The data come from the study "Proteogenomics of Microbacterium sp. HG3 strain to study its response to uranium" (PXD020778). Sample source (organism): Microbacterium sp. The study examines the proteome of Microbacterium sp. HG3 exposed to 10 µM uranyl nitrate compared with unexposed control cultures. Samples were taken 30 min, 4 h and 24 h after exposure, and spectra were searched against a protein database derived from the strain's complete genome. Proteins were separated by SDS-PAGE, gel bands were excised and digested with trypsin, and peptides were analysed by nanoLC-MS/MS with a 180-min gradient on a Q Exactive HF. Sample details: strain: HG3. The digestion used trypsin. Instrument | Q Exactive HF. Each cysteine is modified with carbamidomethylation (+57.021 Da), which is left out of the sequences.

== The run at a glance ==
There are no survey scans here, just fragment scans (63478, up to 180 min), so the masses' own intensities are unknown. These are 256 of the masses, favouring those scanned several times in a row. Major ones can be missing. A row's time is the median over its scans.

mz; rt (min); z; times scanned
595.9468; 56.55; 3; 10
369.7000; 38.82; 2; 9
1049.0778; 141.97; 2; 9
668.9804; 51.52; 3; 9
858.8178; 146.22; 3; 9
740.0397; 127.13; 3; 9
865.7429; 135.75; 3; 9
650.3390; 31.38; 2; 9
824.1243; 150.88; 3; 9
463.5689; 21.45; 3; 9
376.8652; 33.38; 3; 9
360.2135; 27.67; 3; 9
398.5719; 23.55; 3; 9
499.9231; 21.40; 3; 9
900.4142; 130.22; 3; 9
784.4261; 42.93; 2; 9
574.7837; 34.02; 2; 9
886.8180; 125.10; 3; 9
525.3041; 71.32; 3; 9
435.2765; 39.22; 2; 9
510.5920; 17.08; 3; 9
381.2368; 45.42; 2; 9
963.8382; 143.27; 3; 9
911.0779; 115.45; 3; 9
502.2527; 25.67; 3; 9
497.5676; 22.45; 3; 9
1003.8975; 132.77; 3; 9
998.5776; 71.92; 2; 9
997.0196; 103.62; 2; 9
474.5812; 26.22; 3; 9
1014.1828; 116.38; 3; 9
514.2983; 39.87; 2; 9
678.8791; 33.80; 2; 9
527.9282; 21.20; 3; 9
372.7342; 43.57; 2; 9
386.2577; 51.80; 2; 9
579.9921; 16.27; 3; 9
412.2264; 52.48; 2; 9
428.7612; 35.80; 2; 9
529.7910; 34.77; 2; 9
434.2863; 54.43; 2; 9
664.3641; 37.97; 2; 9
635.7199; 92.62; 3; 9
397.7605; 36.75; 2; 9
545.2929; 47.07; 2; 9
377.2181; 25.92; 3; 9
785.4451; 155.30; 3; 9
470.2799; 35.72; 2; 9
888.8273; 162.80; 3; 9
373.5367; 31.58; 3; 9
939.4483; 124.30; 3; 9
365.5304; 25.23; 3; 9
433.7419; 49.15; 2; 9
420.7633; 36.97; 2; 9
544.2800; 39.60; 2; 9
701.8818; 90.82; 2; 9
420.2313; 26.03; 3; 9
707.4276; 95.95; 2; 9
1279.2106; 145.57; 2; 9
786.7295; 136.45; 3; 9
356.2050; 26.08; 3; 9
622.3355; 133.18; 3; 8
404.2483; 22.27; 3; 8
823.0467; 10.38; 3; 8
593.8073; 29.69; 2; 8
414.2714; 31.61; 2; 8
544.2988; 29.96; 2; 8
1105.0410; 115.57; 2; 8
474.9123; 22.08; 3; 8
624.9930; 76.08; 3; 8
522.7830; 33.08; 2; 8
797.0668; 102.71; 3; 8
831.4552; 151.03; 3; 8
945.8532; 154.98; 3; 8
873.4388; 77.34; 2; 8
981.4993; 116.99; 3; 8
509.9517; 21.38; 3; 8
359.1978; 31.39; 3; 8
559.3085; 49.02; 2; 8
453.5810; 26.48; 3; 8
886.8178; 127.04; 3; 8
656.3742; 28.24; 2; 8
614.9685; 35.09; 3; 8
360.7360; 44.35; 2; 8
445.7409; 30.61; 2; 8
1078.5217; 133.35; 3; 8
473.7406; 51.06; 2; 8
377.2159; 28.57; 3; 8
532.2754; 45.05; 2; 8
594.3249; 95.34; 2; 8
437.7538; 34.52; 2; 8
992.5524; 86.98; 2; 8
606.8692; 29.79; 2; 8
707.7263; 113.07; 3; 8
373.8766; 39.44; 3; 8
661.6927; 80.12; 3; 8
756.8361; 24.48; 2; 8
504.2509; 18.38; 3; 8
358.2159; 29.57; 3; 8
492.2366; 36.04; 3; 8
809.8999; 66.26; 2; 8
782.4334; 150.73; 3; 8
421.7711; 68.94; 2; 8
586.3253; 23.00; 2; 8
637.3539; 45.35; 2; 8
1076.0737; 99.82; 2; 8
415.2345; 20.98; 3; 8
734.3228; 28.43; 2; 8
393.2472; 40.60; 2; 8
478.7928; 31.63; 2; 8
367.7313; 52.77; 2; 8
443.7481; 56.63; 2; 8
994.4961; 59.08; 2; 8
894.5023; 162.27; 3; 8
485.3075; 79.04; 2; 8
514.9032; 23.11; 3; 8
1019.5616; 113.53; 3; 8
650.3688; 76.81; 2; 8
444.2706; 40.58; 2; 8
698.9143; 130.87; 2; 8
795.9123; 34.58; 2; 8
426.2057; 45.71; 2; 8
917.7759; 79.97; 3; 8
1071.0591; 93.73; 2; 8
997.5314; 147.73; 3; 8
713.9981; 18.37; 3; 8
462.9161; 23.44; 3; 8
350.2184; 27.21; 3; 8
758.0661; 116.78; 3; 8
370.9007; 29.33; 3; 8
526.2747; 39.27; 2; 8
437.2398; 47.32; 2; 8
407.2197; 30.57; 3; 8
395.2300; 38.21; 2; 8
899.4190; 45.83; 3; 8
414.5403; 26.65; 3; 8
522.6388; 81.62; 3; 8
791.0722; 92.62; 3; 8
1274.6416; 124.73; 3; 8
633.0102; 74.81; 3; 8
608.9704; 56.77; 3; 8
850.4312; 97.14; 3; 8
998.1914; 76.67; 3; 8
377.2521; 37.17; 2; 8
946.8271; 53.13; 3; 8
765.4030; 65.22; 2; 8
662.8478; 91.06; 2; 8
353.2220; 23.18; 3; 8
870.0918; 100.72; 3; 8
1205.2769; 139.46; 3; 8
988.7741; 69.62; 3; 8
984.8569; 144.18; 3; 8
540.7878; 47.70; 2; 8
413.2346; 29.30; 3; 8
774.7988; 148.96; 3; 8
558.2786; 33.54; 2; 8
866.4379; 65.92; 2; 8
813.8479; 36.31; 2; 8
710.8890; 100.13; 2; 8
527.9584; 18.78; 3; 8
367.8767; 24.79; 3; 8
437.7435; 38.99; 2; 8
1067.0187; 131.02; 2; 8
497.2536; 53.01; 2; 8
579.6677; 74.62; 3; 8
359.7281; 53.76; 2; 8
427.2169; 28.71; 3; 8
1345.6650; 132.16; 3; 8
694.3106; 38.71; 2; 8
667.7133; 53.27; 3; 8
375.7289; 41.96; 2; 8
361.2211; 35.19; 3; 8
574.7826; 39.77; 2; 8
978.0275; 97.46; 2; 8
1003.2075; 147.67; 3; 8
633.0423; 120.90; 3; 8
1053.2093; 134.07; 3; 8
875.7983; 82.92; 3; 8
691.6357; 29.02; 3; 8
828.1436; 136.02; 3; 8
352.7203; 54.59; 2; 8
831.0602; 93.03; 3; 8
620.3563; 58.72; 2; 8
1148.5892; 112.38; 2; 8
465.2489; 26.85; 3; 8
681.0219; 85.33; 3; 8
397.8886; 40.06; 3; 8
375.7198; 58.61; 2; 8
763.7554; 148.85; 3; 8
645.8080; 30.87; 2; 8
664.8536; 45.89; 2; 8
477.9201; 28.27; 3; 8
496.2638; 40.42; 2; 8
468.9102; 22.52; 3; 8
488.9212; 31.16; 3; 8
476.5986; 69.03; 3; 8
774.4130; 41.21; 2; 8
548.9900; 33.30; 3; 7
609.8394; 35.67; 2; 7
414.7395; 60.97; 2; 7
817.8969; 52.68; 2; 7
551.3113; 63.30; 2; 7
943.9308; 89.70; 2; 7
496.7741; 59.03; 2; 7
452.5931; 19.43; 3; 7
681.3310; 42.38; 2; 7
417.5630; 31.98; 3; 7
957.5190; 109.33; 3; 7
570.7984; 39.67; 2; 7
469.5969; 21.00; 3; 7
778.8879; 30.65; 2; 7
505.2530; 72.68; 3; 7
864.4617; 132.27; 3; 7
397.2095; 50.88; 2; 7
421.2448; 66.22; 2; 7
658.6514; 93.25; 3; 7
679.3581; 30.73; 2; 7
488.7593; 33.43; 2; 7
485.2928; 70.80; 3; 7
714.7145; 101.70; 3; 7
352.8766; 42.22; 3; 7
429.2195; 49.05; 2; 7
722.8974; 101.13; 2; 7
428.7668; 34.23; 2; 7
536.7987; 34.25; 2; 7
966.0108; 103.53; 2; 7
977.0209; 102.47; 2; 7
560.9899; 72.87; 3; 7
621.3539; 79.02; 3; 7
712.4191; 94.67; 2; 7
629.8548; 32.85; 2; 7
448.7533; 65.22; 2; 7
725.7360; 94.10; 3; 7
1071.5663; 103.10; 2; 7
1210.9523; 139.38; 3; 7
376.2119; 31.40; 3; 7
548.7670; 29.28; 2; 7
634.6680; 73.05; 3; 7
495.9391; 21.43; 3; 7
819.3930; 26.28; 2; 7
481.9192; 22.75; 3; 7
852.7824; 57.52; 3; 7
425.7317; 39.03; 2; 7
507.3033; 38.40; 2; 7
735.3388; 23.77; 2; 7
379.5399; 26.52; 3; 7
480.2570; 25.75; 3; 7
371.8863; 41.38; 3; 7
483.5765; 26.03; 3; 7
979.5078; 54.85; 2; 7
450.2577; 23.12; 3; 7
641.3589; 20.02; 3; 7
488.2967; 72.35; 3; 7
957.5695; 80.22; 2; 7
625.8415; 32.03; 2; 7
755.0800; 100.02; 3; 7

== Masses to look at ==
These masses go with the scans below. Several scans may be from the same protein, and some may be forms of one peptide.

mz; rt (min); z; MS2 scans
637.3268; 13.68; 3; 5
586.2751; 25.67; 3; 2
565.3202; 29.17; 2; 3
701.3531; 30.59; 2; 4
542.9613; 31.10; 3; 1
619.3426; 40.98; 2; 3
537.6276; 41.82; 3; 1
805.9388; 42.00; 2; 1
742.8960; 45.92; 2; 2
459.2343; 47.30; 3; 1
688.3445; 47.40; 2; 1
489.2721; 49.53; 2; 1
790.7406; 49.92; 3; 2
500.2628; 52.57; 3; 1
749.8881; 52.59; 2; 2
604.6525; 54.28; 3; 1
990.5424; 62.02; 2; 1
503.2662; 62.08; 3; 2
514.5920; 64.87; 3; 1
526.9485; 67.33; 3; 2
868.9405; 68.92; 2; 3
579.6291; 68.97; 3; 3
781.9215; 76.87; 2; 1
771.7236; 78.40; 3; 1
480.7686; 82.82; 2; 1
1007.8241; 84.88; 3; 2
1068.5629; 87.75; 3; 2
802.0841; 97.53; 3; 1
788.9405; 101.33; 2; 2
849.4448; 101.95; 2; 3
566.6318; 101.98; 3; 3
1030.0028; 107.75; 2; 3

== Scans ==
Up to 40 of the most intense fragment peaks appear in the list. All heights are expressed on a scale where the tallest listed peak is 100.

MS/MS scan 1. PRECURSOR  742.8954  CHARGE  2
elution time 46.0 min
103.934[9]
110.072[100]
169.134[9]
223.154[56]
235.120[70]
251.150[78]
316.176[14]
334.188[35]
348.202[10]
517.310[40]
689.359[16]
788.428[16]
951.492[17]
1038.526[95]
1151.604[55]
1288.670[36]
Peptide matches:
* VPHLSYVGDATIGR 0.99
From: Bifunctional protein GlmU (glmU, A0AAD3ZY69, Microbacterium maritypicum)
Marked peaks:
* 517.310 = y5
* 689.359 = y7
* 788.428 = y8
* 951.492 = y9
* 1038.526 = y10
* 1151.604 = y11
* 1288.670 = y12
* 334.188 = b3
* 316.176 = b3-H2O
* 169.134 = a2
* 223.154 = internal HL-CO
* 235.120 = internal PH
* 251.150 = internal HL
* 348.202 = internal PHL
* 110.072 = imm(H)

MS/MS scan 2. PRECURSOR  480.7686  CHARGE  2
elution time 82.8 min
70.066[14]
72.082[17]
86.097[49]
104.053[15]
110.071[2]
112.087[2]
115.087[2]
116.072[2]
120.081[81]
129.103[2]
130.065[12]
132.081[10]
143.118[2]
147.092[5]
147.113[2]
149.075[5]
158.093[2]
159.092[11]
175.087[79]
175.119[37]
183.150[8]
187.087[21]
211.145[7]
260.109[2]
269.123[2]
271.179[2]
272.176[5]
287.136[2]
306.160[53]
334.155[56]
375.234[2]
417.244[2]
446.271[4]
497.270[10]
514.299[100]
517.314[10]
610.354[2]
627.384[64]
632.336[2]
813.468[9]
Peptide matches:
* FWLPIER 0.99
Marked peaks:
* 175.119 = y1
* 417.244 = y3
* 514.299 = y4
* 627.384 = y5
* 813.468 = y6
* 334.155 = b2
* 158.093 = y1-NH3
* 287.136 = y2-NH3
* 497.270 = y4-NH3
* 610.354 = y5-NH3
* 306.160 = a2
* 183.150 = internal LP-CO
* 211.145 = internal LP
* 70.066 = imm(P)
* 86.097 = imm(L/I)
* 112.087 = imm(R-NH3)
* 120.081 = imm(F)
* 159.092 = imm(W)

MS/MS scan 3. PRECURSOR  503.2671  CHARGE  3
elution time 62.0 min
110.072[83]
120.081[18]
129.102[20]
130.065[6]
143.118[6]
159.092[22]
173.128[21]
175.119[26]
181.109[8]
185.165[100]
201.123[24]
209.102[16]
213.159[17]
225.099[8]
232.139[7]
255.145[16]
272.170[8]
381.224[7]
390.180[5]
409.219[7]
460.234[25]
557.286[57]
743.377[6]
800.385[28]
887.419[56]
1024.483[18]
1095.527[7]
Peptide matches:
* VLSLAHSGWPGMPR 0.99
Marked peaks:
* 175.119 = y1
* 272.170 = y2
* 460.234 = y4
* 557.286 = y5
* 743.377 = y6
* 800.385 = y7
* 887.419 = y8
* 1024.483 = y9
* 1095.527 = y10
* 213.159 = b2
* 255.145 = y2-NH3
* 185.165 = a2
* 173.128 = internal LS-CO
* 181.109 = internal AH-CO
* 201.123 = internal LS
* 209.102 = internal AH
* 225.099 = internal HS
* 409.219 = internal SLAH
* 110.072 = imm(H)
* 159.092 = imm(W)

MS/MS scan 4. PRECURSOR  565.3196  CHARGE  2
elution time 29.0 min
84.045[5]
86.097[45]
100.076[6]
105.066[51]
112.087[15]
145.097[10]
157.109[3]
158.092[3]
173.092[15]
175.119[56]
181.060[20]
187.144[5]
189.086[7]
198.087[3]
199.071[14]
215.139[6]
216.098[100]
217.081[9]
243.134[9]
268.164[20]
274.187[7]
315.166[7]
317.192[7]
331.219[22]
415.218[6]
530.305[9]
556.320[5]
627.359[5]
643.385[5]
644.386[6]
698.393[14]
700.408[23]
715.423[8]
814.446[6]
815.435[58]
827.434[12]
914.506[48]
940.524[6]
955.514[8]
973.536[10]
Peptide matches:
* ATLEAALERR 0.99
From: FAD-binding protein (NMQ05_03100, A0ACD4B7N3, Microbacterium maritypicum)
Marked peaks:
* 175.119 = y1
* 331.219 = y2
* 644.386 = y5
* 715.423 = y6
* 173.092 = b2
* 415.218 = b4
* 955.514 = b9
* 157.109 = y1-H2O
* 158.092 = y1-NH3
* 627.359 = y5-NH3
* 698.393 = y6-NH3
* 827.434 = y7-NH3
* 940.524 = y8-NH3
* 268.164 = b3-H2O
* 145.097 = a2
* 556.320 = precursor-H2O++
* 84.045 = imm(E-H2O)
* 86.097 = imm(L/I)
* 112.087 = imm(R-NH3)

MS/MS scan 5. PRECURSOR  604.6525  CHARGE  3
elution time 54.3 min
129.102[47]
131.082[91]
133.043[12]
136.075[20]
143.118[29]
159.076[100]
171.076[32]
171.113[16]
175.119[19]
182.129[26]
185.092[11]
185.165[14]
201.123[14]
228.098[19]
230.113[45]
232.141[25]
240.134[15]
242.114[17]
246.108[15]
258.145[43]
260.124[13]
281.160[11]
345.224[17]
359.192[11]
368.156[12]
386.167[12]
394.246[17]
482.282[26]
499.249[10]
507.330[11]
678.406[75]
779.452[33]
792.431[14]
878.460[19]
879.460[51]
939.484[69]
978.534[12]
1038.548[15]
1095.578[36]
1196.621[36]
Peptide matches:
* SATSGLVTGVCTPVHLGR 0.99
Marked peaks:
* 175.119 = y1
* 232.141 = y2
* 345.224 = y3
* 482.282 = y4
* 678.406 = y6
* 779.452 = y7
* 939.484 = y8
* 1038.548 = y9
* 1095.578 = y10
* 1196.621 = y11
* 159.076 = b2
* 260.124 = b3
* 242.114 = b3-H2O
* 386.167 = b5-H2O
* 499.249 = b6-H2O
* 131.082 = a2
* 143.118 = internal GL-CO
* 171.113 = internal GL
* 201.123 = internal VT
* 228.098 = internal TSG-H2O
* 240.134 = internal SGL-H2O
* 246.108 = internal TSG
* 258.145 = internal SGL
* 359.192 = internal TSGL
* 133.043 = imm(C(cam))

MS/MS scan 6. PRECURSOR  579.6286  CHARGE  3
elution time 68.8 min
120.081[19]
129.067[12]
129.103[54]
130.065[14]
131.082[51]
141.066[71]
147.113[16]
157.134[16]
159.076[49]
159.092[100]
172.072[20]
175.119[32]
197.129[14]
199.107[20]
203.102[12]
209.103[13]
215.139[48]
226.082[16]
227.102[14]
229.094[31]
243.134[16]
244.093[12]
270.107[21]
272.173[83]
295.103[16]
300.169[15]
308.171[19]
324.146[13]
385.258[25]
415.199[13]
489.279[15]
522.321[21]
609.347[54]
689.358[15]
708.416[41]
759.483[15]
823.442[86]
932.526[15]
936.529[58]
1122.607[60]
Peptide matches:
* GTENGGVWLDVSHLPR 0.99
From: FAD-binding protein (NMQ05_03100, A0ACD4B7N3, Microbacterium maritypicum)
Marked peaks:
* 175.119 = y1
* 272.173 = y2
* 385.258 = y3
* 522.321 = y4
* 609.347 = y5
* 708.416 = y6
* 823.442 = y7
* 936.529 = y8
* 1122.607 = y9
* 159.076 = b2
* 141.066 = b2-H2O
* 270.107 = b3-H2O
* 131.082 = a2
* 172.072 = internal NG
* 226.082 = internal EN-H2O
* 229.094 = internal NGG
* 244.093 = internal EN
* 300.169 = internal WL
* 415.199 = internal WLD
* 159.092 = imm(W)

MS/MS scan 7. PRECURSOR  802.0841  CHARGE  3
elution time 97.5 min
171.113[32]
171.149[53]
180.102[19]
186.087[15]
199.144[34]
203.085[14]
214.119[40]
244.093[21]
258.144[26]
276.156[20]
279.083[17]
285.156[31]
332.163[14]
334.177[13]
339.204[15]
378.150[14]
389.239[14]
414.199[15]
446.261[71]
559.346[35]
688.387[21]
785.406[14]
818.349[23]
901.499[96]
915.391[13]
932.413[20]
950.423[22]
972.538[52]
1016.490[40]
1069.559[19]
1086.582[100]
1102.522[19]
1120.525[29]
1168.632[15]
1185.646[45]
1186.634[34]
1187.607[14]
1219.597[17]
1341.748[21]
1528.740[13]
Peptide matches:
* GIYGTNEGSAIGVVNAVNELGLEK 0.99
From: ABC transporter substrate-binding protein (NMQ05_16040, A0ACD4B5K0, Microbacterium maritypicum)
Marked peaks:
* 276.156 = y2
* 389.239 = y3
* 446.261 = y4
* 559.346 = y5
* 688.387 = y6
* 901.499 = y8
* 972.538 = y9
* 1086.582 = y10
* 1185.646 = y11
* 1341.748 = y13
* 171.113 = b2
* 334.177 = b3
* 950.423 = b10
* 1120.525 = b12
* 1219.597 = b13
* 258.144 = y2-H2O
* 785.406 = y7-NH3
* 1069.559 = y10-NH3
* 1168.632 = y11-NH3
* 932.413 = b10-H2O
* 1102.522 = b12-H2O
* 171.149 = internal VV-CO
* 186.087 = internal NA
* 199.144 = internal VV
* 214.119 = internal VN
* 244.093 = internal NE
* 285.156 = internal VNA
* 414.199 = internal AVNE

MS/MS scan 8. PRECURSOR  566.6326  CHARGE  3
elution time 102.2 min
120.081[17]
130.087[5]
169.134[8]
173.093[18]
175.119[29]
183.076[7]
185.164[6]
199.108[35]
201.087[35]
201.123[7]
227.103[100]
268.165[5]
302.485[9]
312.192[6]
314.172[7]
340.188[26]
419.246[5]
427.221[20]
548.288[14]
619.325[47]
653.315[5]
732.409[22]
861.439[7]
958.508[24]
Peptide matches:
* EAIPEISPEIAELMR 0.99
From: FAD-binding protein (NMQ05_03100, A0ACD4B7N3, Microbacterium maritypicum)
Marked peaks:
* 175.119 = y1
* 419.246 = y3
* 548.288 = y4
* 619.325 = y5
* 732.409 = y6
* 958.508 = y8
* 201.087 = b2
* 314.172 = b3
* 183.076 = b2-H2O
* 173.093 = a2
* 199.108 = internal PE-CO
* 201.123 = internal IS
* 227.103 = internal PE
* 340.188 = internal IPE
* 427.221 = internal PEIS
* 653.315 = internal PEISPE

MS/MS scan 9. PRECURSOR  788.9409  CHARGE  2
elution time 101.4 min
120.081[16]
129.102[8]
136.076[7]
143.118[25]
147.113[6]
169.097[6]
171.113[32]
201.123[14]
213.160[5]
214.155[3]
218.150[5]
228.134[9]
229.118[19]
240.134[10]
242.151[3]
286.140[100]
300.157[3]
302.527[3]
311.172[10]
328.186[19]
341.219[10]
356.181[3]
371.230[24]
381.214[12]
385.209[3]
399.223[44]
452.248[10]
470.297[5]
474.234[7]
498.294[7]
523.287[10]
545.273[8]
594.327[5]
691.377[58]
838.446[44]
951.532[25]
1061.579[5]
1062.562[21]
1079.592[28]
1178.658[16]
Peptide matches:
* AVDLVQLFPAAAYAK 0.99
From: NYN domain-containing protein (NMQ05_12835, A0ACD4B345, Microbacterium maritypicum)
Marked peaks:
* 147.113 = y1
* 218.150 = y2
* 381.214 = y3
* 452.248 = y4
* 523.287 = y5
* 594.327 = y6
* 691.377 = y7
* 838.446 = y8
* 951.532 = y9
* 1079.592 = y10
* 1178.658 = y11
* 171.113 = b2
* 286.140 = b3
* 399.223 = b4
* 498.294 = b5
* 129.102 = y1-H2O
* 201.123 = y2-NH3
* 1062.562 = y10-NH3
* 143.118 = a2
* 371.230 = a4
* 470.297 = a5
* 169.097 = internal PA
* 213.160 = internal LV
* 214.155 = internal QL-CO
* 228.134 = internal VQ
* 229.118 = internal DL
* 240.134 = internal PAA
* 242.151 = internal QL
* 311.172 = internal PAAA
* 328.186 = internal VDL
* 341.219 = internal LVQ
* 474.234 = internal PAAAY
* 545.273 = internal PAAAYA
* 120.081 = imm(F)
* 136.076 = imm(Y)

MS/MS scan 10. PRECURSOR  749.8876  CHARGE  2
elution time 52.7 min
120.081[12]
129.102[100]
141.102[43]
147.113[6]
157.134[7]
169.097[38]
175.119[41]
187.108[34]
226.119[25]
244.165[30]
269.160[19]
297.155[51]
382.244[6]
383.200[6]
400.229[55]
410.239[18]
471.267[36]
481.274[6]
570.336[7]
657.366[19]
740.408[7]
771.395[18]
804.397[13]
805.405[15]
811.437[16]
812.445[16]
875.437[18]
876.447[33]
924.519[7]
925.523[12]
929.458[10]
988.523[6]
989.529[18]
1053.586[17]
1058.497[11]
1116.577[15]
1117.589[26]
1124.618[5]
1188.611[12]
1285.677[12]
Peptide matches:
* DVPAGALAM[+15.9949]SVAPQR 0.99
From: Bifunctional protein GlmU (glmU, A0AAD3ZY69, Microbacterium maritypicum)
Marked peaks:
* 175.119 = y1
* 400.229 = y3
* 471.267 = y4
* 570.336 = y5
* 657.366 = y6
* 804.397 = y7
* 875.437 = y8
* 988.523 = y9
* 1116.577 = y11
* 740.408 = y7-CH4SO
* 811.437 = y8-CH4SO
* 924.519 = y9-CH4SO
* 187.108 = a2
* 226.119 = internal PAG
* 297.155 = internal APQ
* 410.239 = internal PAGAL
* 481.274 = internal PAGALA
* 812.445 = y8-CH4SO isotope

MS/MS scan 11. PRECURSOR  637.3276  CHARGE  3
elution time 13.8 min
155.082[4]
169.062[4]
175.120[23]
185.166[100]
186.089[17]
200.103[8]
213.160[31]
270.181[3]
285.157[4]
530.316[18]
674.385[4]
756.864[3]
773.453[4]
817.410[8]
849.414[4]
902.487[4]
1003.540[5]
Peptide matches:
* IVGQAAM[+15.9949]EHAAGLDAQRR 0.90
From: FAD-binding protein (NMQ05_03100, A0ACD4B7N3, Microbacterium maritypicum)
Marked peaks:
* 175.120 = y1
* 530.316 = y4
* 756.864 = y14++
* 849.414 = y16++
* 213.160 = b2
* 270.181 = b3
* 817.410 = y16-CH4SO++
* 185.166 = a2
* 186.089 = internal GQ
* 200.103 = internal QA
* 285.157 = internal VGQ

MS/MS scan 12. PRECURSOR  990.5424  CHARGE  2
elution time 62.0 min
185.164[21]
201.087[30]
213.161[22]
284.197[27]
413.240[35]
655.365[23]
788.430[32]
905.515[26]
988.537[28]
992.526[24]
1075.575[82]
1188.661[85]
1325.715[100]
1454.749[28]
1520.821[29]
Peptide matches:
* LVAELEHLSTVGRDEIAK 0.99
Marked peaks:
* 788.430 = y7
* 988.537 = y9
* 1075.575 = y10
* 1188.661 = y11
* 1325.715 = y12
* 1454.749 = y13
* 213.161 = b2
* 284.197 = b3
* 413.240 = b4
* 655.365 = b6
* 905.515 = b8
* 992.526 = b9
* 1520.821 = b14
* 185.164 = a2
* 201.087 = internal AE

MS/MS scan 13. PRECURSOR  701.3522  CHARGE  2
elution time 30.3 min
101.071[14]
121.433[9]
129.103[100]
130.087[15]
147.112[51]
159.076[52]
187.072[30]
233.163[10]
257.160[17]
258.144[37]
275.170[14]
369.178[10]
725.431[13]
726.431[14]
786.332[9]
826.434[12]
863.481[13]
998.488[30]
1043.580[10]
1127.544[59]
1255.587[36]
Peptide matches:
* DADGGVDRIVEQK 0.99
From: Bifunctional protein GlmU (glmU, A0AAD3ZY69, Microbacterium maritypicum)
Marked peaks:
* 147.112 = y1
* 275.170 = y2
* 1043.580 = y9
* 187.072 = b2
* 786.332 = b8
* 998.488 = b10
* 1127.544 = b11
* 1255.587 = b12
* 129.103 = y1-H2O
* 130.087 = y1-NH3
* 257.160 = y2-H2O
* 258.144 = y2-NH3
* 159.076 = a2
* 101.071 = imm(Q)

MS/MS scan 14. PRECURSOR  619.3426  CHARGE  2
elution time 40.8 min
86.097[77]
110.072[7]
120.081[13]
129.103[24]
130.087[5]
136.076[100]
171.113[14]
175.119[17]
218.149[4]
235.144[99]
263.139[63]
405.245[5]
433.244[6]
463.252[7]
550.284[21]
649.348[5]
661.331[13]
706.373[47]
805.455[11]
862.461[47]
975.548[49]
Peptide matches:
* YVIGVGVSGSTAK 0.99
From: NYN domain-containing protein (NMQ05_12835, A0ACD4B345, Microbacterium maritypicum)
Marked peaks:
* 218.149 = y2
* 463.252 = y5
* 550.284 = y6
* 649.348 = y7
* 706.373 = y8
* 862.461 = y10
* 975.548 = y11
* 263.139 = b2
* 433.244 = b4
* 129.103 = y1-H2O
* 130.087 = y1-NH3
* 235.144 = a2
* 171.113 = internal IG
* 86.097 = imm(L/I)
* 136.076 = imm(Y)

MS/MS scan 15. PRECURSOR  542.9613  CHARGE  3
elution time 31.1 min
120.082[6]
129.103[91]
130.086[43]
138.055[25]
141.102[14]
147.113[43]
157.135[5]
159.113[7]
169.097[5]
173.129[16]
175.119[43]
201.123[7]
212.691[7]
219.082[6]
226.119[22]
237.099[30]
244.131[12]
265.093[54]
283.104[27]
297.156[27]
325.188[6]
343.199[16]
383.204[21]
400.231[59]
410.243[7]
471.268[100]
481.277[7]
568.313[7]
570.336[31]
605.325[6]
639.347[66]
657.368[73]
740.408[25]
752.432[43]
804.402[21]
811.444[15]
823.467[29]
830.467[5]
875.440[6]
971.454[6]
Compared with scan 10, this peptide measures about 128.10 Da heavier. Recurring here: scan 10's y1, y3, y4, y5, y6, y7 and y8.
Peptide matches:
* KDVPAGALAM[+15.9949]SVAPQR 0.99
From: Bifunctional protein GlmU (glmU, A0AAD3ZY69, Microbacterium maritypicum)
Marked peaks:
* 175.119 = y1
* 400.231 = y3
* 471.268 = y4
* 570.336 = y5
* 657.368 = y6
* 804.402 = y7
* 875.440 = y8
* 244.131 = b2
* 343.199 = b3
* 568.313 = b6
* 639.347 = b7
* 752.432 = b8
* 823.467 = b9
* 383.204 = y3-NH3
* 740.408 = y7-CH4SO
* 811.444 = y8-CH4SO
* 226.119 = b2-H2O
* 325.188 = b3-H2O
* 605.325 = b13-H2O++
* 141.102 = internal PA-CO
* 169.097 = internal PA
* 219.082 = internal AM[+15.9949]
* 297.156 = internal APQ
* 410.243 = internal PAGAL
* 481.277 = internal PAGALA

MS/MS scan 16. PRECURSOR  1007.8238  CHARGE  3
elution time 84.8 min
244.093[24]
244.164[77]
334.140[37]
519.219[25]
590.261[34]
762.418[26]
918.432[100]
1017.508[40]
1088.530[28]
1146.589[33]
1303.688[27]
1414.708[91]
Peptide matches:
* AGQDFAVGYSPERIDPGNPTWGFVNTPK isolated at M+1 0.60
Marked peaks:
* 244.164 = y2
* 762.418 = y7
* 1146.589 = y10
* 1414.708 = y13
* 519.219 = b5
* 590.261 = b6
* 244.093 = internal QD
* 334.140 = internal DFA

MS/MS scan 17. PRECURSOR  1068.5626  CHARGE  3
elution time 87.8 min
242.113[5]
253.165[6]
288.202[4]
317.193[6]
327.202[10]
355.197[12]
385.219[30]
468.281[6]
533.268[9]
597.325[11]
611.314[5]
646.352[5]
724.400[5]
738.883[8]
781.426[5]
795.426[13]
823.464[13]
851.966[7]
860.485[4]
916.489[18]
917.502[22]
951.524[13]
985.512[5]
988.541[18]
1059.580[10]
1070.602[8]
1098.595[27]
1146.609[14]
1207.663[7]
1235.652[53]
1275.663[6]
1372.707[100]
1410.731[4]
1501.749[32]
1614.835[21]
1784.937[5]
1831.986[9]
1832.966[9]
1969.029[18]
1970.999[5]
Peptide matches:
* LRDPELVQFHPSGIIEPESAAGTLISEAAR 0.99
From: FAD-binding protein (NMQ05_03100, A0ACD4B7N3, Microbacterium maritypicum)
Marked peaks:
* 317.193 = y3
* 533.268 = y5
* 646.352 = y6
* 860.485 = y8
* 917.502 = y9
* 988.541 = y10
* 1059.580 = y11
* 1146.609 = y12
* 1275.663 = y13
* 1372.707 = y14
* 1501.749 = y15
* 1614.835 = y16
* 1784.937 = y18
* 1969.029 = y20
* 385.219 = b3
* 611.314 = b5
* 724.400 = b6
* 823.464 = b7
* 951.524 = b8
* 1098.595 = b9
* 1235.652 = b10
* 738.883 = b13++
* 795.426 = b14++
* 851.966 = b15++
* 1831.986 = b16
* 916.489 = b16++
* 253.165 = b2-NH3
* 1070.602 = a9
* 1207.663 = a10
* 242.113 = internal PSG
* 355.197 = internal PSGI
* 468.281 = internal PSGII
* 597.325 = internal PSGIIE

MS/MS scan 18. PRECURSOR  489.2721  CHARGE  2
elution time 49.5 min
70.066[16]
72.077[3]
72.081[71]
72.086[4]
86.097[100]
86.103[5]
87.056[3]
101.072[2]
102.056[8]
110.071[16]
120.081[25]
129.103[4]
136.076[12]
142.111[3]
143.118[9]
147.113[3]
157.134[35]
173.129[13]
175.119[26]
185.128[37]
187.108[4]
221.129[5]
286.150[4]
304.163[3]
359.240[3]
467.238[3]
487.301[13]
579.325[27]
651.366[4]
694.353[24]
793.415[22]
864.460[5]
Peptide matches:
* LAVDGYLAR 0.65
* IAVDGYLAR 0.25
These differ only by I and L, which have the same mass.
From: DUF445 domain-containing protein (PWF71_12275, A0AAJ5SLR3, Microbacterium maritypicum)
Marked peaks (top candidate):
* 175.119 = y1
* 359.240 = y3
* 579.325 = y5
* 694.353 = y6
* 793.415 = y7
* 864.460 = y8
* 185.128 = b2
* 157.134 = a2
* 72.081 = imm(V)
* 86.097 = imm(L/I)
* 136.076 = imm(Y)

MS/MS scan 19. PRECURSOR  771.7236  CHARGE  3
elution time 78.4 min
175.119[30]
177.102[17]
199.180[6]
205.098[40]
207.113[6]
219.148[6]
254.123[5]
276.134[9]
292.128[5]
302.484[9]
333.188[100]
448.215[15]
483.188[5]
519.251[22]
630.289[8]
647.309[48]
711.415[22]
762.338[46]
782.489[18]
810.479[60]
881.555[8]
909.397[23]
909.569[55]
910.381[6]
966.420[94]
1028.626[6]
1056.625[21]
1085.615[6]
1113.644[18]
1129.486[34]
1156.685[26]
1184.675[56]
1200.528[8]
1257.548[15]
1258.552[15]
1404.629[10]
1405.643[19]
Peptide matches:
* LLVRDNVVFGAYGFDQADGTR 0.99
From: FAD-binding protein (NMQ05_03100, A0ACD4B7N3, Microbacterium maritypicum)
Marked peaks:
* 175.119 = y1
* 333.188 = y3
* 448.215 = y4
* 519.251 = y5
* 647.309 = y6
* 762.338 = y7
* 909.397 = y8
* 966.420 = y9
* 1129.486 = y10
* 1200.528 = y11
* 1257.548 = y12
* 1404.629 = y13
* 711.415 = b6
* 810.479 = b7
* 1056.625 = b9
* 1113.644 = b10
* 1184.675 = b11
* 630.289 = y6-NH3
* 199.180 = a2
* 782.489 = a7
* 1028.626 = a9
* 1156.685 = a11
* 177.102 = internal FG-CO
* 205.098 = internal FG
* 276.134 = internal FGA
* 292.128 = internal GAY
* 483.188 = internal YGFD
* 1258.552 = y12 isotope

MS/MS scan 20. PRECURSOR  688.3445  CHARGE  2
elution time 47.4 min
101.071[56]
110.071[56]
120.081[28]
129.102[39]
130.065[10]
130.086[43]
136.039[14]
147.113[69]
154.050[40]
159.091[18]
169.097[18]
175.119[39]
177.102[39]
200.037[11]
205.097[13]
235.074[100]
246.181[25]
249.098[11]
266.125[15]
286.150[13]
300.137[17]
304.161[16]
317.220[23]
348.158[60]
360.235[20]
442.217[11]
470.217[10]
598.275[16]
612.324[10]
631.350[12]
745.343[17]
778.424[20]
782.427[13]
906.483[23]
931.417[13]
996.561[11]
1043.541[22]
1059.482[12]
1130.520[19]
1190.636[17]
Peptide matches:
* GFQHQFWQAVK 0.90
From: ABC transporter substrate-binding protein (NMQ05_16040, A0ACD4B5K0, Microbacterium maritypicum)
Marked peaks:
* 147.113 = y1
* 246.181 = y2
* 317.220 = y3
* 631.350 = y5
* 778.424 = y6
* 906.483 = y7
* 1043.541 = y8
* 205.097 = b2
* 470.217 = b4
* 598.275 = b5
* 745.343 = b6
* 931.417 = b7
* 1059.482 = b8
* 1130.520 = b9
* 129.102 = y1-H2O
* 130.086 = y1-NH3
* 177.102 = a2
* 442.217 = a4
* 266.125 = internal QH
* 101.071 = imm(Q)
* 110.071 = imm(H)
* 120.081 = imm(F)
* 159.091 = imm(W)
Probable co-eluting peptide: SM[+15.9949]IIPAMLGHTIAVHDGRK (3+), giving b2 235.074, b3 348.158, y3 360.235, y5 612.324, y7 782.427, y9 996.561, y11 1190.636

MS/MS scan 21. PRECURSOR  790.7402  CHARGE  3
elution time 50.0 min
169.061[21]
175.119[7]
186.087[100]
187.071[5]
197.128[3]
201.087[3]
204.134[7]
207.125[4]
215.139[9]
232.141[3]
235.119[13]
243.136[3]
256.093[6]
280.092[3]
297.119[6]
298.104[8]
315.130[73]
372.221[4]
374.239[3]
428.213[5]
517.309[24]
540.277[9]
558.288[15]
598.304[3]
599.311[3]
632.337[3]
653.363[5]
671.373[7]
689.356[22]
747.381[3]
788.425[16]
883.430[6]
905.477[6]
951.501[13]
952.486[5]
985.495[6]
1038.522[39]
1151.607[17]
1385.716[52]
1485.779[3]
Compared with scan 1, the neutral mass is about 885.42 Da heavier. The peaks in common include scan 1's y5, y7, y8, y10 and y11.
Peptide matches:
* NAEIGEGSKVPHLSYVGDATIGR 0.99
From: Bifunctional protein GlmU (glmU, A0AAD3ZY69, Microbacterium maritypicum)
Marked peaks:
* 175.119 = y1
* 232.141 = y2
* 517.309 = y5
* 632.337 = y6
* 689.356 = y7
* 788.425 = y8
* 1038.522 = y10
* 1151.607 = y11
* 1385.716 = y13
* 186.087 = b2
* 315.130 = b3
* 428.213 = b4
* 985.495 = b10
* 169.061 = b2-NH3
* 297.119 = b3-H2O
* 298.104 = b3-NH3
* 187.071 = internal GE
* 197.128 = internal VP
* 201.087 = internal AE
* 207.125 = internal PH-CO
* 215.139 = internal TI
* 235.119 = internal PH
* 243.136 = internal EI
* 372.221 = internal GSKV

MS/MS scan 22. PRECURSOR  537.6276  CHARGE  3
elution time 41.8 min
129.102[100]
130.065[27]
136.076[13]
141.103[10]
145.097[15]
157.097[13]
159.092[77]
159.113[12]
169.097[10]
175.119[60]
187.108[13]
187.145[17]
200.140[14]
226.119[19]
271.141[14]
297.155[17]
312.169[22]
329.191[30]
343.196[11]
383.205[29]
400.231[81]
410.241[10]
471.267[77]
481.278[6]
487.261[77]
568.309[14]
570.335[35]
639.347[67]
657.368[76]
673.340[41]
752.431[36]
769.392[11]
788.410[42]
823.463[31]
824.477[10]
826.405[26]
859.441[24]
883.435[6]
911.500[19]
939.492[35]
Relative to scan 15, the neutral mass is about 16.00 Da lighter. The peaks in common include that scan's b7, b8, b9, y1, y3, y4, y5 and y6. Moved by the same mass: scan 15's y7 to 788.410, y8 to 859.441.
Peptide matches:
* KDVPAGALAMSVAPQR 0.99
From: Bifunctional protein GlmU (glmU, A0AAD3ZY69, Microbacterium maritypicum)
Marked peaks:
* 175.119 = y1
* 400.231 = y3
* 471.267 = y4
* 570.335 = y5
* 657.368 = y6
* 329.191 = y6++
* 788.410 = y7
* 859.441 = y8
* 343.196 = b3
* 568.309 = b6
* 639.347 = b7
* 752.431 = b8
* 823.463 = b9
* 383.205 = y3-NH3
* 226.119 = b2-H2O
* 141.103 = internal PA-CO
* 159.113 = internal SV-CO
* 169.097 = internal PA
* 187.108 = internal SV
* 297.155 = internal APQ
* 410.241 = internal PAGAL
* 481.278 = internal PAGALA
Probable co-eluting peptide: LTGREPDGLWSAPGR (3+), giving y5 487.261, y6 673.340, b8 826.405, b9 939.492

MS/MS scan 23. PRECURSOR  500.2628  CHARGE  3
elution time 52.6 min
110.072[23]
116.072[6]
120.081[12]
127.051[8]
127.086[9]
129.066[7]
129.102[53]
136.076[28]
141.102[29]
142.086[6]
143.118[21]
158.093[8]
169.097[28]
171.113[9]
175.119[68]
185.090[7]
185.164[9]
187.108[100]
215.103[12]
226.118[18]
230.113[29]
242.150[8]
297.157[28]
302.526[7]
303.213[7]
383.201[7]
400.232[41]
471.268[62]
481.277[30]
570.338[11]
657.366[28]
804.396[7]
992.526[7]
The same neutral mass as scan 10, in a different charge state and at about the same time. Recurring here: scan 10's y1, y3, y4, y5, y6 and y7.
Peptide matches:
* DVPAGALAM[+15.9949]SVAPQR 0.99
From: Bifunctional protein GlmU (glmU, A0AAD3ZY69, Microbacterium maritypicum)
Marked peaks:
* 175.119 = y1
* 400.232 = y3
* 471.268 = y4
* 570.338 = y5
* 657.366 = y6
* 804.396 = y7
* 215.103 = b2
* 158.093 = y1-NH3
* 383.201 = y3-NH3
* 187.108 = a2
* 129.066 = internal AG
* 141.102 = internal PA-CO
* 143.118 = internal VA-CO
* 169.097 = internal PA
* 171.113 = internal VA
* 226.118 = internal PQ
* 242.150 = internal GAL
* 297.157 = internal APQ
* 481.277 = internal PAGALA

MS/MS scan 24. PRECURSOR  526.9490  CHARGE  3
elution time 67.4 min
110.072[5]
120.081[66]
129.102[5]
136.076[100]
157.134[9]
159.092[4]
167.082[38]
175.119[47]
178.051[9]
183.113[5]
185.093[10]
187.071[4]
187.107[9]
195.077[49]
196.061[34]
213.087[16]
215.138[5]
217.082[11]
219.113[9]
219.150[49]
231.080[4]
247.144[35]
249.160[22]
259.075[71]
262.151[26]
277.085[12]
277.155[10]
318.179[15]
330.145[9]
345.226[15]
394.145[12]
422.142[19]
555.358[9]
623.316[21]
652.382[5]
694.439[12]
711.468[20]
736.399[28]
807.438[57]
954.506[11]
Peptide matches:
* EM[+15.9949]YLTDVPGLLRR 0.90
From: Bifunctional protein GlmU (glmU, A0AAD3ZY69, Microbacterium maritypicum)
Marked peaks:
* 175.119 = y1
* 711.468 = y6
* 277.085 = b2
* 694.439 = y6-NH3
* 213.087 = b2-CH4SO
* 259.075 = b2-H2O
* 422.142 = b3-H2O
* 136.076 = imm(Y)

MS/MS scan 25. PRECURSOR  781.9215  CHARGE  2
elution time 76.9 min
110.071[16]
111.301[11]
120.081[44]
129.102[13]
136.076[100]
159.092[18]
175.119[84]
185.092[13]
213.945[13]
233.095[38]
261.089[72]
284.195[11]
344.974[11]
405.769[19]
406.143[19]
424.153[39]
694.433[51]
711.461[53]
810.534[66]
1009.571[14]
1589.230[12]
Relative to scan 24, this peptide measures about 16.00 Da lighter. The peaks in common include scan 24's y1 and y6. Moved by the same mass: scan 24's b2 to 261.089.
Peptide matches:
* EMYLTDVPGLLRR 0.90
From: Bifunctional protein GlmU (glmU, A0AAD3ZY69, Microbacterium maritypicum)
Marked peaks:
* 175.119 = y1
* 711.461 = y6
* 810.534 = y7
* 405.769 = y7++
* 261.089 = b2
* 424.153 = b3
* 694.433 = y6-NH3
* 1009.571 = y9-NH3
* 406.143 = b3-H2O
* 233.095 = a2
* 284.195 = internal GLL
* 136.076 = imm(Y)

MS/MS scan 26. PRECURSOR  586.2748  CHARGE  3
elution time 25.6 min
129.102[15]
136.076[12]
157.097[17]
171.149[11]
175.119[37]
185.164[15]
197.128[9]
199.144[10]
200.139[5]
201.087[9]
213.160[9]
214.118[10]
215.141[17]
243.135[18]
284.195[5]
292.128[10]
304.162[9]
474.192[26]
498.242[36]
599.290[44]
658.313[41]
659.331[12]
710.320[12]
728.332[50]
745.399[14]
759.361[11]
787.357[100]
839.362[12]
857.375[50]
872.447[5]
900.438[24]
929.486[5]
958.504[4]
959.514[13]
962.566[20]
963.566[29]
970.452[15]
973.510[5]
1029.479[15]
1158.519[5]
Peptide matches:
* SRDDIAELEETGHER 0.99
From: NYN domain-containing protein (NMQ05_12835, A0ACD4B345, Microbacterium maritypicum)
Marked peaks:
* 175.119 = y1
* 304.162 = y2
* 498.242 = y4
* 599.290 = y5
* 728.332 = y6
* 857.375 = y7
* 970.452 = y8
* 474.192 = b4
* 658.313 = b6
* 787.357 = b7
* 900.438 = b8
* 1029.479 = b9
* 1158.519 = b10
* 710.320 = y6-H2O
* 839.362 = y7-H2O
* 759.361 = a7
* 872.447 = a8
* 201.087 = internal AE
* 243.135 = internal EL

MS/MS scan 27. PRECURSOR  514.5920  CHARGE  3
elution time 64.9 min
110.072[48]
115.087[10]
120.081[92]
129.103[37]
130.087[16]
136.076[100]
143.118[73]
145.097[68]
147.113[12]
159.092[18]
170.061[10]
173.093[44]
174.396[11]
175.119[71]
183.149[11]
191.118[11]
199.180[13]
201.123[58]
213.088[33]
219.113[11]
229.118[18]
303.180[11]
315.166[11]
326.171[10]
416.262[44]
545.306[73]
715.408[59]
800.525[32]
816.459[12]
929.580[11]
Peptide matches:
* TAFAGDYTGLEIQR 0.99
From: FAD-binding protein (NMQ05_03100, A0ACD4B7N3, Microbacterium maritypicum)
Marked peaks:
* 175.119 = y1
* 303.180 = y2
* 416.262 = y3
* 545.306 = y4
* 715.408 = y6
* 816.459 = y7
* 173.093 = b2
* 145.097 = a2
* 191.118 = internal AF-CO
* 219.113 = internal AF
* 120.081 = imm(F)
* 136.076 = imm(Y)

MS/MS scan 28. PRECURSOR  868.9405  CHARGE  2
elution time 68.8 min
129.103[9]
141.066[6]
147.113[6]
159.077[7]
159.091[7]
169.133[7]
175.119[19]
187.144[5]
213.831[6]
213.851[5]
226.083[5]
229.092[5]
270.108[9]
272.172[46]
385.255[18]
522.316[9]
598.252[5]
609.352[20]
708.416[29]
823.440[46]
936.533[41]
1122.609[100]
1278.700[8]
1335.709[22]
Same neutral mass as scan 6, at another charge and at about the same time. Shared peaks include that scan's y2, y3, y4, y5, y6, y7, y8 and y9.
Peptide matches:
* GTENGGVWLDVSHLPR 0.99
From: FAD-binding protein (NMQ05_03100, A0ACD4B7N3, Microbacterium maritypicum)
Marked peaks:
* 175.119 = y1
* 272.172 = y2
* 385.255 = y3
* 522.316 = y4
* 609.352 = y5
* 708.416 = y6
* 823.440 = y7
* 936.533 = y8
* 1122.609 = y9
* 1278.700 = y11
* 1335.709 = y12
* 159.077 = b2
* 141.066 = b2-H2O
* 270.108 = b3-H2O
* 598.252 = b7-NH3
* 229.092 = internal NGG
* 159.091 = imm(W)

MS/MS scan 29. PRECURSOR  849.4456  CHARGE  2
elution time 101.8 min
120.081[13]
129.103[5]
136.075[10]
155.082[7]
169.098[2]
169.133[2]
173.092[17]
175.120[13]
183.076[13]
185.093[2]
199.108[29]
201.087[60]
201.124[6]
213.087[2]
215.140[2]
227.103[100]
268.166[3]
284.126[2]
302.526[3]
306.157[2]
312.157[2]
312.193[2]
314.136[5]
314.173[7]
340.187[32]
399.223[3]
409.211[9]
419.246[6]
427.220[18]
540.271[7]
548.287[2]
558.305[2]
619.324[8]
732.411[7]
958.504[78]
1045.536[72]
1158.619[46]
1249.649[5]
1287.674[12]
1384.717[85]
The same neutral mass as scan 8, in a different charge state and at about the same time. Shared peaks include that scan's b2, b3, y1, y3, y4, y5, y6 and y8.
Peptide matches:
* EAIPEISPEIAELMR 0.99
From: FAD-binding protein (NMQ05_03100, A0ACD4B7N3, Microbacterium maritypicum)
Marked peaks:
* 175.120 = y1
* 306.157 = y2
* 419.246 = y3
* 548.287 = y4
* 619.324 = y5
* 732.411 = y6
* 958.504 = y8
* 1045.536 = y9
* 1158.619 = y10
* 1287.674 = y11
* 1384.717 = y12
* 201.087 = b2
* 314.173 = b3
* 540.271 = b5
* 183.076 = b2-H2O
* 173.092 = a2
* 185.093 = internal SP
* 199.108 = internal PE-CO
* 201.124 = internal IS
* 227.103 = internal PE
* 314.136 = internal SPE
* 340.187 = internal IPE
* 427.220 = internal PEIS

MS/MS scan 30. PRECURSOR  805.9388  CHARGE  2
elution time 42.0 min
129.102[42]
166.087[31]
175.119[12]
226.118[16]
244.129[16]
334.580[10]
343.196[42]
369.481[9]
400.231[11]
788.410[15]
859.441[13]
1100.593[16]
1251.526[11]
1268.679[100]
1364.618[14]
The same neutral mass as scan 22, in a different charge state and at about the same time. Shared peaks include that scan's b3, y1, y3, y7 and y8.
Peptide matches:
* KDVPAGALAMSVAPQR 0.90
From: Bifunctional protein GlmU (glmU, A0AAD3ZY69, Microbacterium maritypicum)
Marked peaks:
* 175.119 = y1
* 400.231 = y3
* 788.410 = y7
* 859.441 = y8
* 1100.593 = y11
* 1268.679 = y13
* 244.129 = b2
* 343.196 = b3
* 226.118 = b2-H2O

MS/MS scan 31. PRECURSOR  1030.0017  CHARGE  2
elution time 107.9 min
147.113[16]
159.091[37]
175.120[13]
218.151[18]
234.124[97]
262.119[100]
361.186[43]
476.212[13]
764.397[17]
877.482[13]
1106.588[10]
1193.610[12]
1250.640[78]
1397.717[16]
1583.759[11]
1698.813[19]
Peptide matches:
* NFVDWFGSTQISNMTIAK 0.99
Marked peaks:
* 147.113 = y1
* 218.151 = y2
* 764.397 = y7
* 877.482 = y8
* 1106.588 = y10
* 1193.610 = y11
* 1250.640 = y12
* 1397.717 = y13
* 1698.813 = y15
* 262.119 = b2
* 361.186 = b3
* 476.212 = b4
* 234.124 = a2
* 159.091 = imm(W)

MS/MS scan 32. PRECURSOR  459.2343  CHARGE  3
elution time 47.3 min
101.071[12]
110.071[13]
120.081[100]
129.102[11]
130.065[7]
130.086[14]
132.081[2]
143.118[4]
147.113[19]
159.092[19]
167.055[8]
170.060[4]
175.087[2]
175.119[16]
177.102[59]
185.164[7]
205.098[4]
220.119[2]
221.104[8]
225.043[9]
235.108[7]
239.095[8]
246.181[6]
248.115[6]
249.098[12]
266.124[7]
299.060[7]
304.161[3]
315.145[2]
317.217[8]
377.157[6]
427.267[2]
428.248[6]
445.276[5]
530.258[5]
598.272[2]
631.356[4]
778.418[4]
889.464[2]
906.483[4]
Same neutral mass as scan 20, in a different charge state and at about the same time. Recurring here: that scan's b2, b5, y1, y2, y3, y5, y6 and y7.
Peptide matches:
* GFQHQFWQAVK 0.99
From: ABC transporter substrate-binding protein (NMQ05_16040, A0ACD4B5K0, Microbacterium maritypicum)
Marked peaks:
* 147.113 = y1
* 246.181 = y2
* 317.217 = y3
* 445.276 = y4
* 631.356 = y5
* 778.418 = y6
* 906.483 = y7
* 205.098 = b2
* 598.272 = b5
* 129.102 = y1-H2O
* 130.086 = y1-NH3
* 427.267 = y4-H2O
* 428.248 = y4-NH3
* 889.464 = y7-NH3
* 315.145 = b3-H2O
* 177.102 = a2
* 266.124 = internal QH
* 101.071 = imm(Q)
* 110.071 = imm(H)
* 120.081 = imm(F)
* 159.092 = imm(W)

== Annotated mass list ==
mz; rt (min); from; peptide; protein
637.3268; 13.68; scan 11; IVGQAAM[+15.9949]EHAAGLDAQRR; FAD-binding protein (A0ACD4B7N3)
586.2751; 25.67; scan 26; SRDDIAELEETGHER; NYN domain-containing protein (A0ACD4B345)
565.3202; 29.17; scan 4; ATLEAALERR; FAD-binding protein (A0ACD4B7N3)
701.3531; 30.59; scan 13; DADGGVDRIVEQK; glmU
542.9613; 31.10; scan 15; KDVPAGALAM[+15.9949]SVAPQR; glmU
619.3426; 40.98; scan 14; YVIGVGVSGSTAK; NYN domain-containing protein (A0ACD4B345)
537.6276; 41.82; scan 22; KDVPAGALAMSVAPQR; glmU
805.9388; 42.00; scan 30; KDVPAGALAMSVAPQR; glmU
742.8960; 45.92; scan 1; VPHLSYVGDATIGR; glmU
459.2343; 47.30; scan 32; GFQHQFWQAVK; ABC transporter substrate-binding protein (A0ACD4B5K0)
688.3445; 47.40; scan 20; GFQHQFWQAVK; ABC transporter substrate-binding protein (A0ACD4B5K0)
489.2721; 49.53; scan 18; LAVDGYLAR (I or L uncertain); DUF445 domain-containing protein (A0AAJ5SLR3)
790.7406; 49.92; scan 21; NAEIGEGSKVPHLSYVGDATIGR; glmU
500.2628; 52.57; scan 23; DVPAGALAM[+15.9949]SVAPQR; glmU
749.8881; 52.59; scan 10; DVPAGALAM[+15.9949]SVAPQR; glmU
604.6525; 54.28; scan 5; SATSGLVTGVCTPVHLGR; -
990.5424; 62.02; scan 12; LVAELEHLSTVGRDEIAK; -
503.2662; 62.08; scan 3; VLSLAHSGWPGMPR; -
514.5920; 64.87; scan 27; TAFAGDYTGLEIQR; FAD-binding protein (A0ACD4B7N3)
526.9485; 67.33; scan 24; EM[+15.9949]YLTDVPGLLRR; glmU
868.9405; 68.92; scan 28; GTENGGVWLDVSHLPR; FAD-binding protein (A0ACD4B7N3)
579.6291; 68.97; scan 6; GTENGGVWLDVSHLPR; FAD-binding protein (A0ACD4B7N3)
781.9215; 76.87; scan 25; EMYLTDVPGLLRR; glmU
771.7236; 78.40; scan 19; LLVRDNVVFGAYGFDQADGTR; FAD-binding protein (A0ACD4B7N3)
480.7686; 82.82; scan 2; FWLPIER; -
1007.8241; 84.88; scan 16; AGQDFAVGYSPERIDPGNPTWGFVNTPK isolated at M+1 (uncertain); -
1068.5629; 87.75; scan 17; LRDPELVQFHPSGIIEPESAAGTLISEAAR; FAD-binding protein (A0ACD4B7N3)
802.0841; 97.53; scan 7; GIYGTNEGSAIGVVNAVNELGLEK; ABC transporter substrate-binding protein (A0ACD4B5K0)
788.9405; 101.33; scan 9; AVDLVQLFPAAAYAK; NYN domain-containing protein (A0ACD4B345)
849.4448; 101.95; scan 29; EAIPEISPEIAELMR; FAD-binding protein (A0ACD4B7N3)
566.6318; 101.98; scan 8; EAIPEISPEIAELMR; FAD-binding protein (A0ACD4B7N3)
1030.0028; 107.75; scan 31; NFVDWFGSTQISNMTIAK; -

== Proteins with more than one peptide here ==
- Scans 1, 10, 13, 15, 21, 22, 23, 24, 25 and 30: 6 peptides of Bifunctional protein GlmU (glmU, A0AAD3ZY69, Microbacterium maritypicum). These scans cover residues 151-163, 202-214, 358-380 and 435-450 of its 476 residues.
- Scans 4, 6, 8, 11, 17, 19, 27, 28 and 29: 7 peptides of FAD-binding protein (NMQ05_03100, A0ACD4B7N3, Microbacterium maritypicum). These scans cover residues 130-143, 165-185, 229-258, 302-317, 401-418, 510-519 and 552-566 of its 576 residues.
- Scans 7, 20 and 32: 2 peptides of ABC transporter substrate-binding protein (NMQ05_16040, A0ACD4B5K0, Microbacterium maritypicum). These scans cover residues 52-62 and 231-254 of its 332 residues.
- Scans 9, 14 and 26: 3 peptides of NYN domain-containing protein (NMQ05_12835, A0ACD4B345, Microbacterium maritypicum). These scans cover residues 97-111, 157-169 and 309-323 of its 332 residues.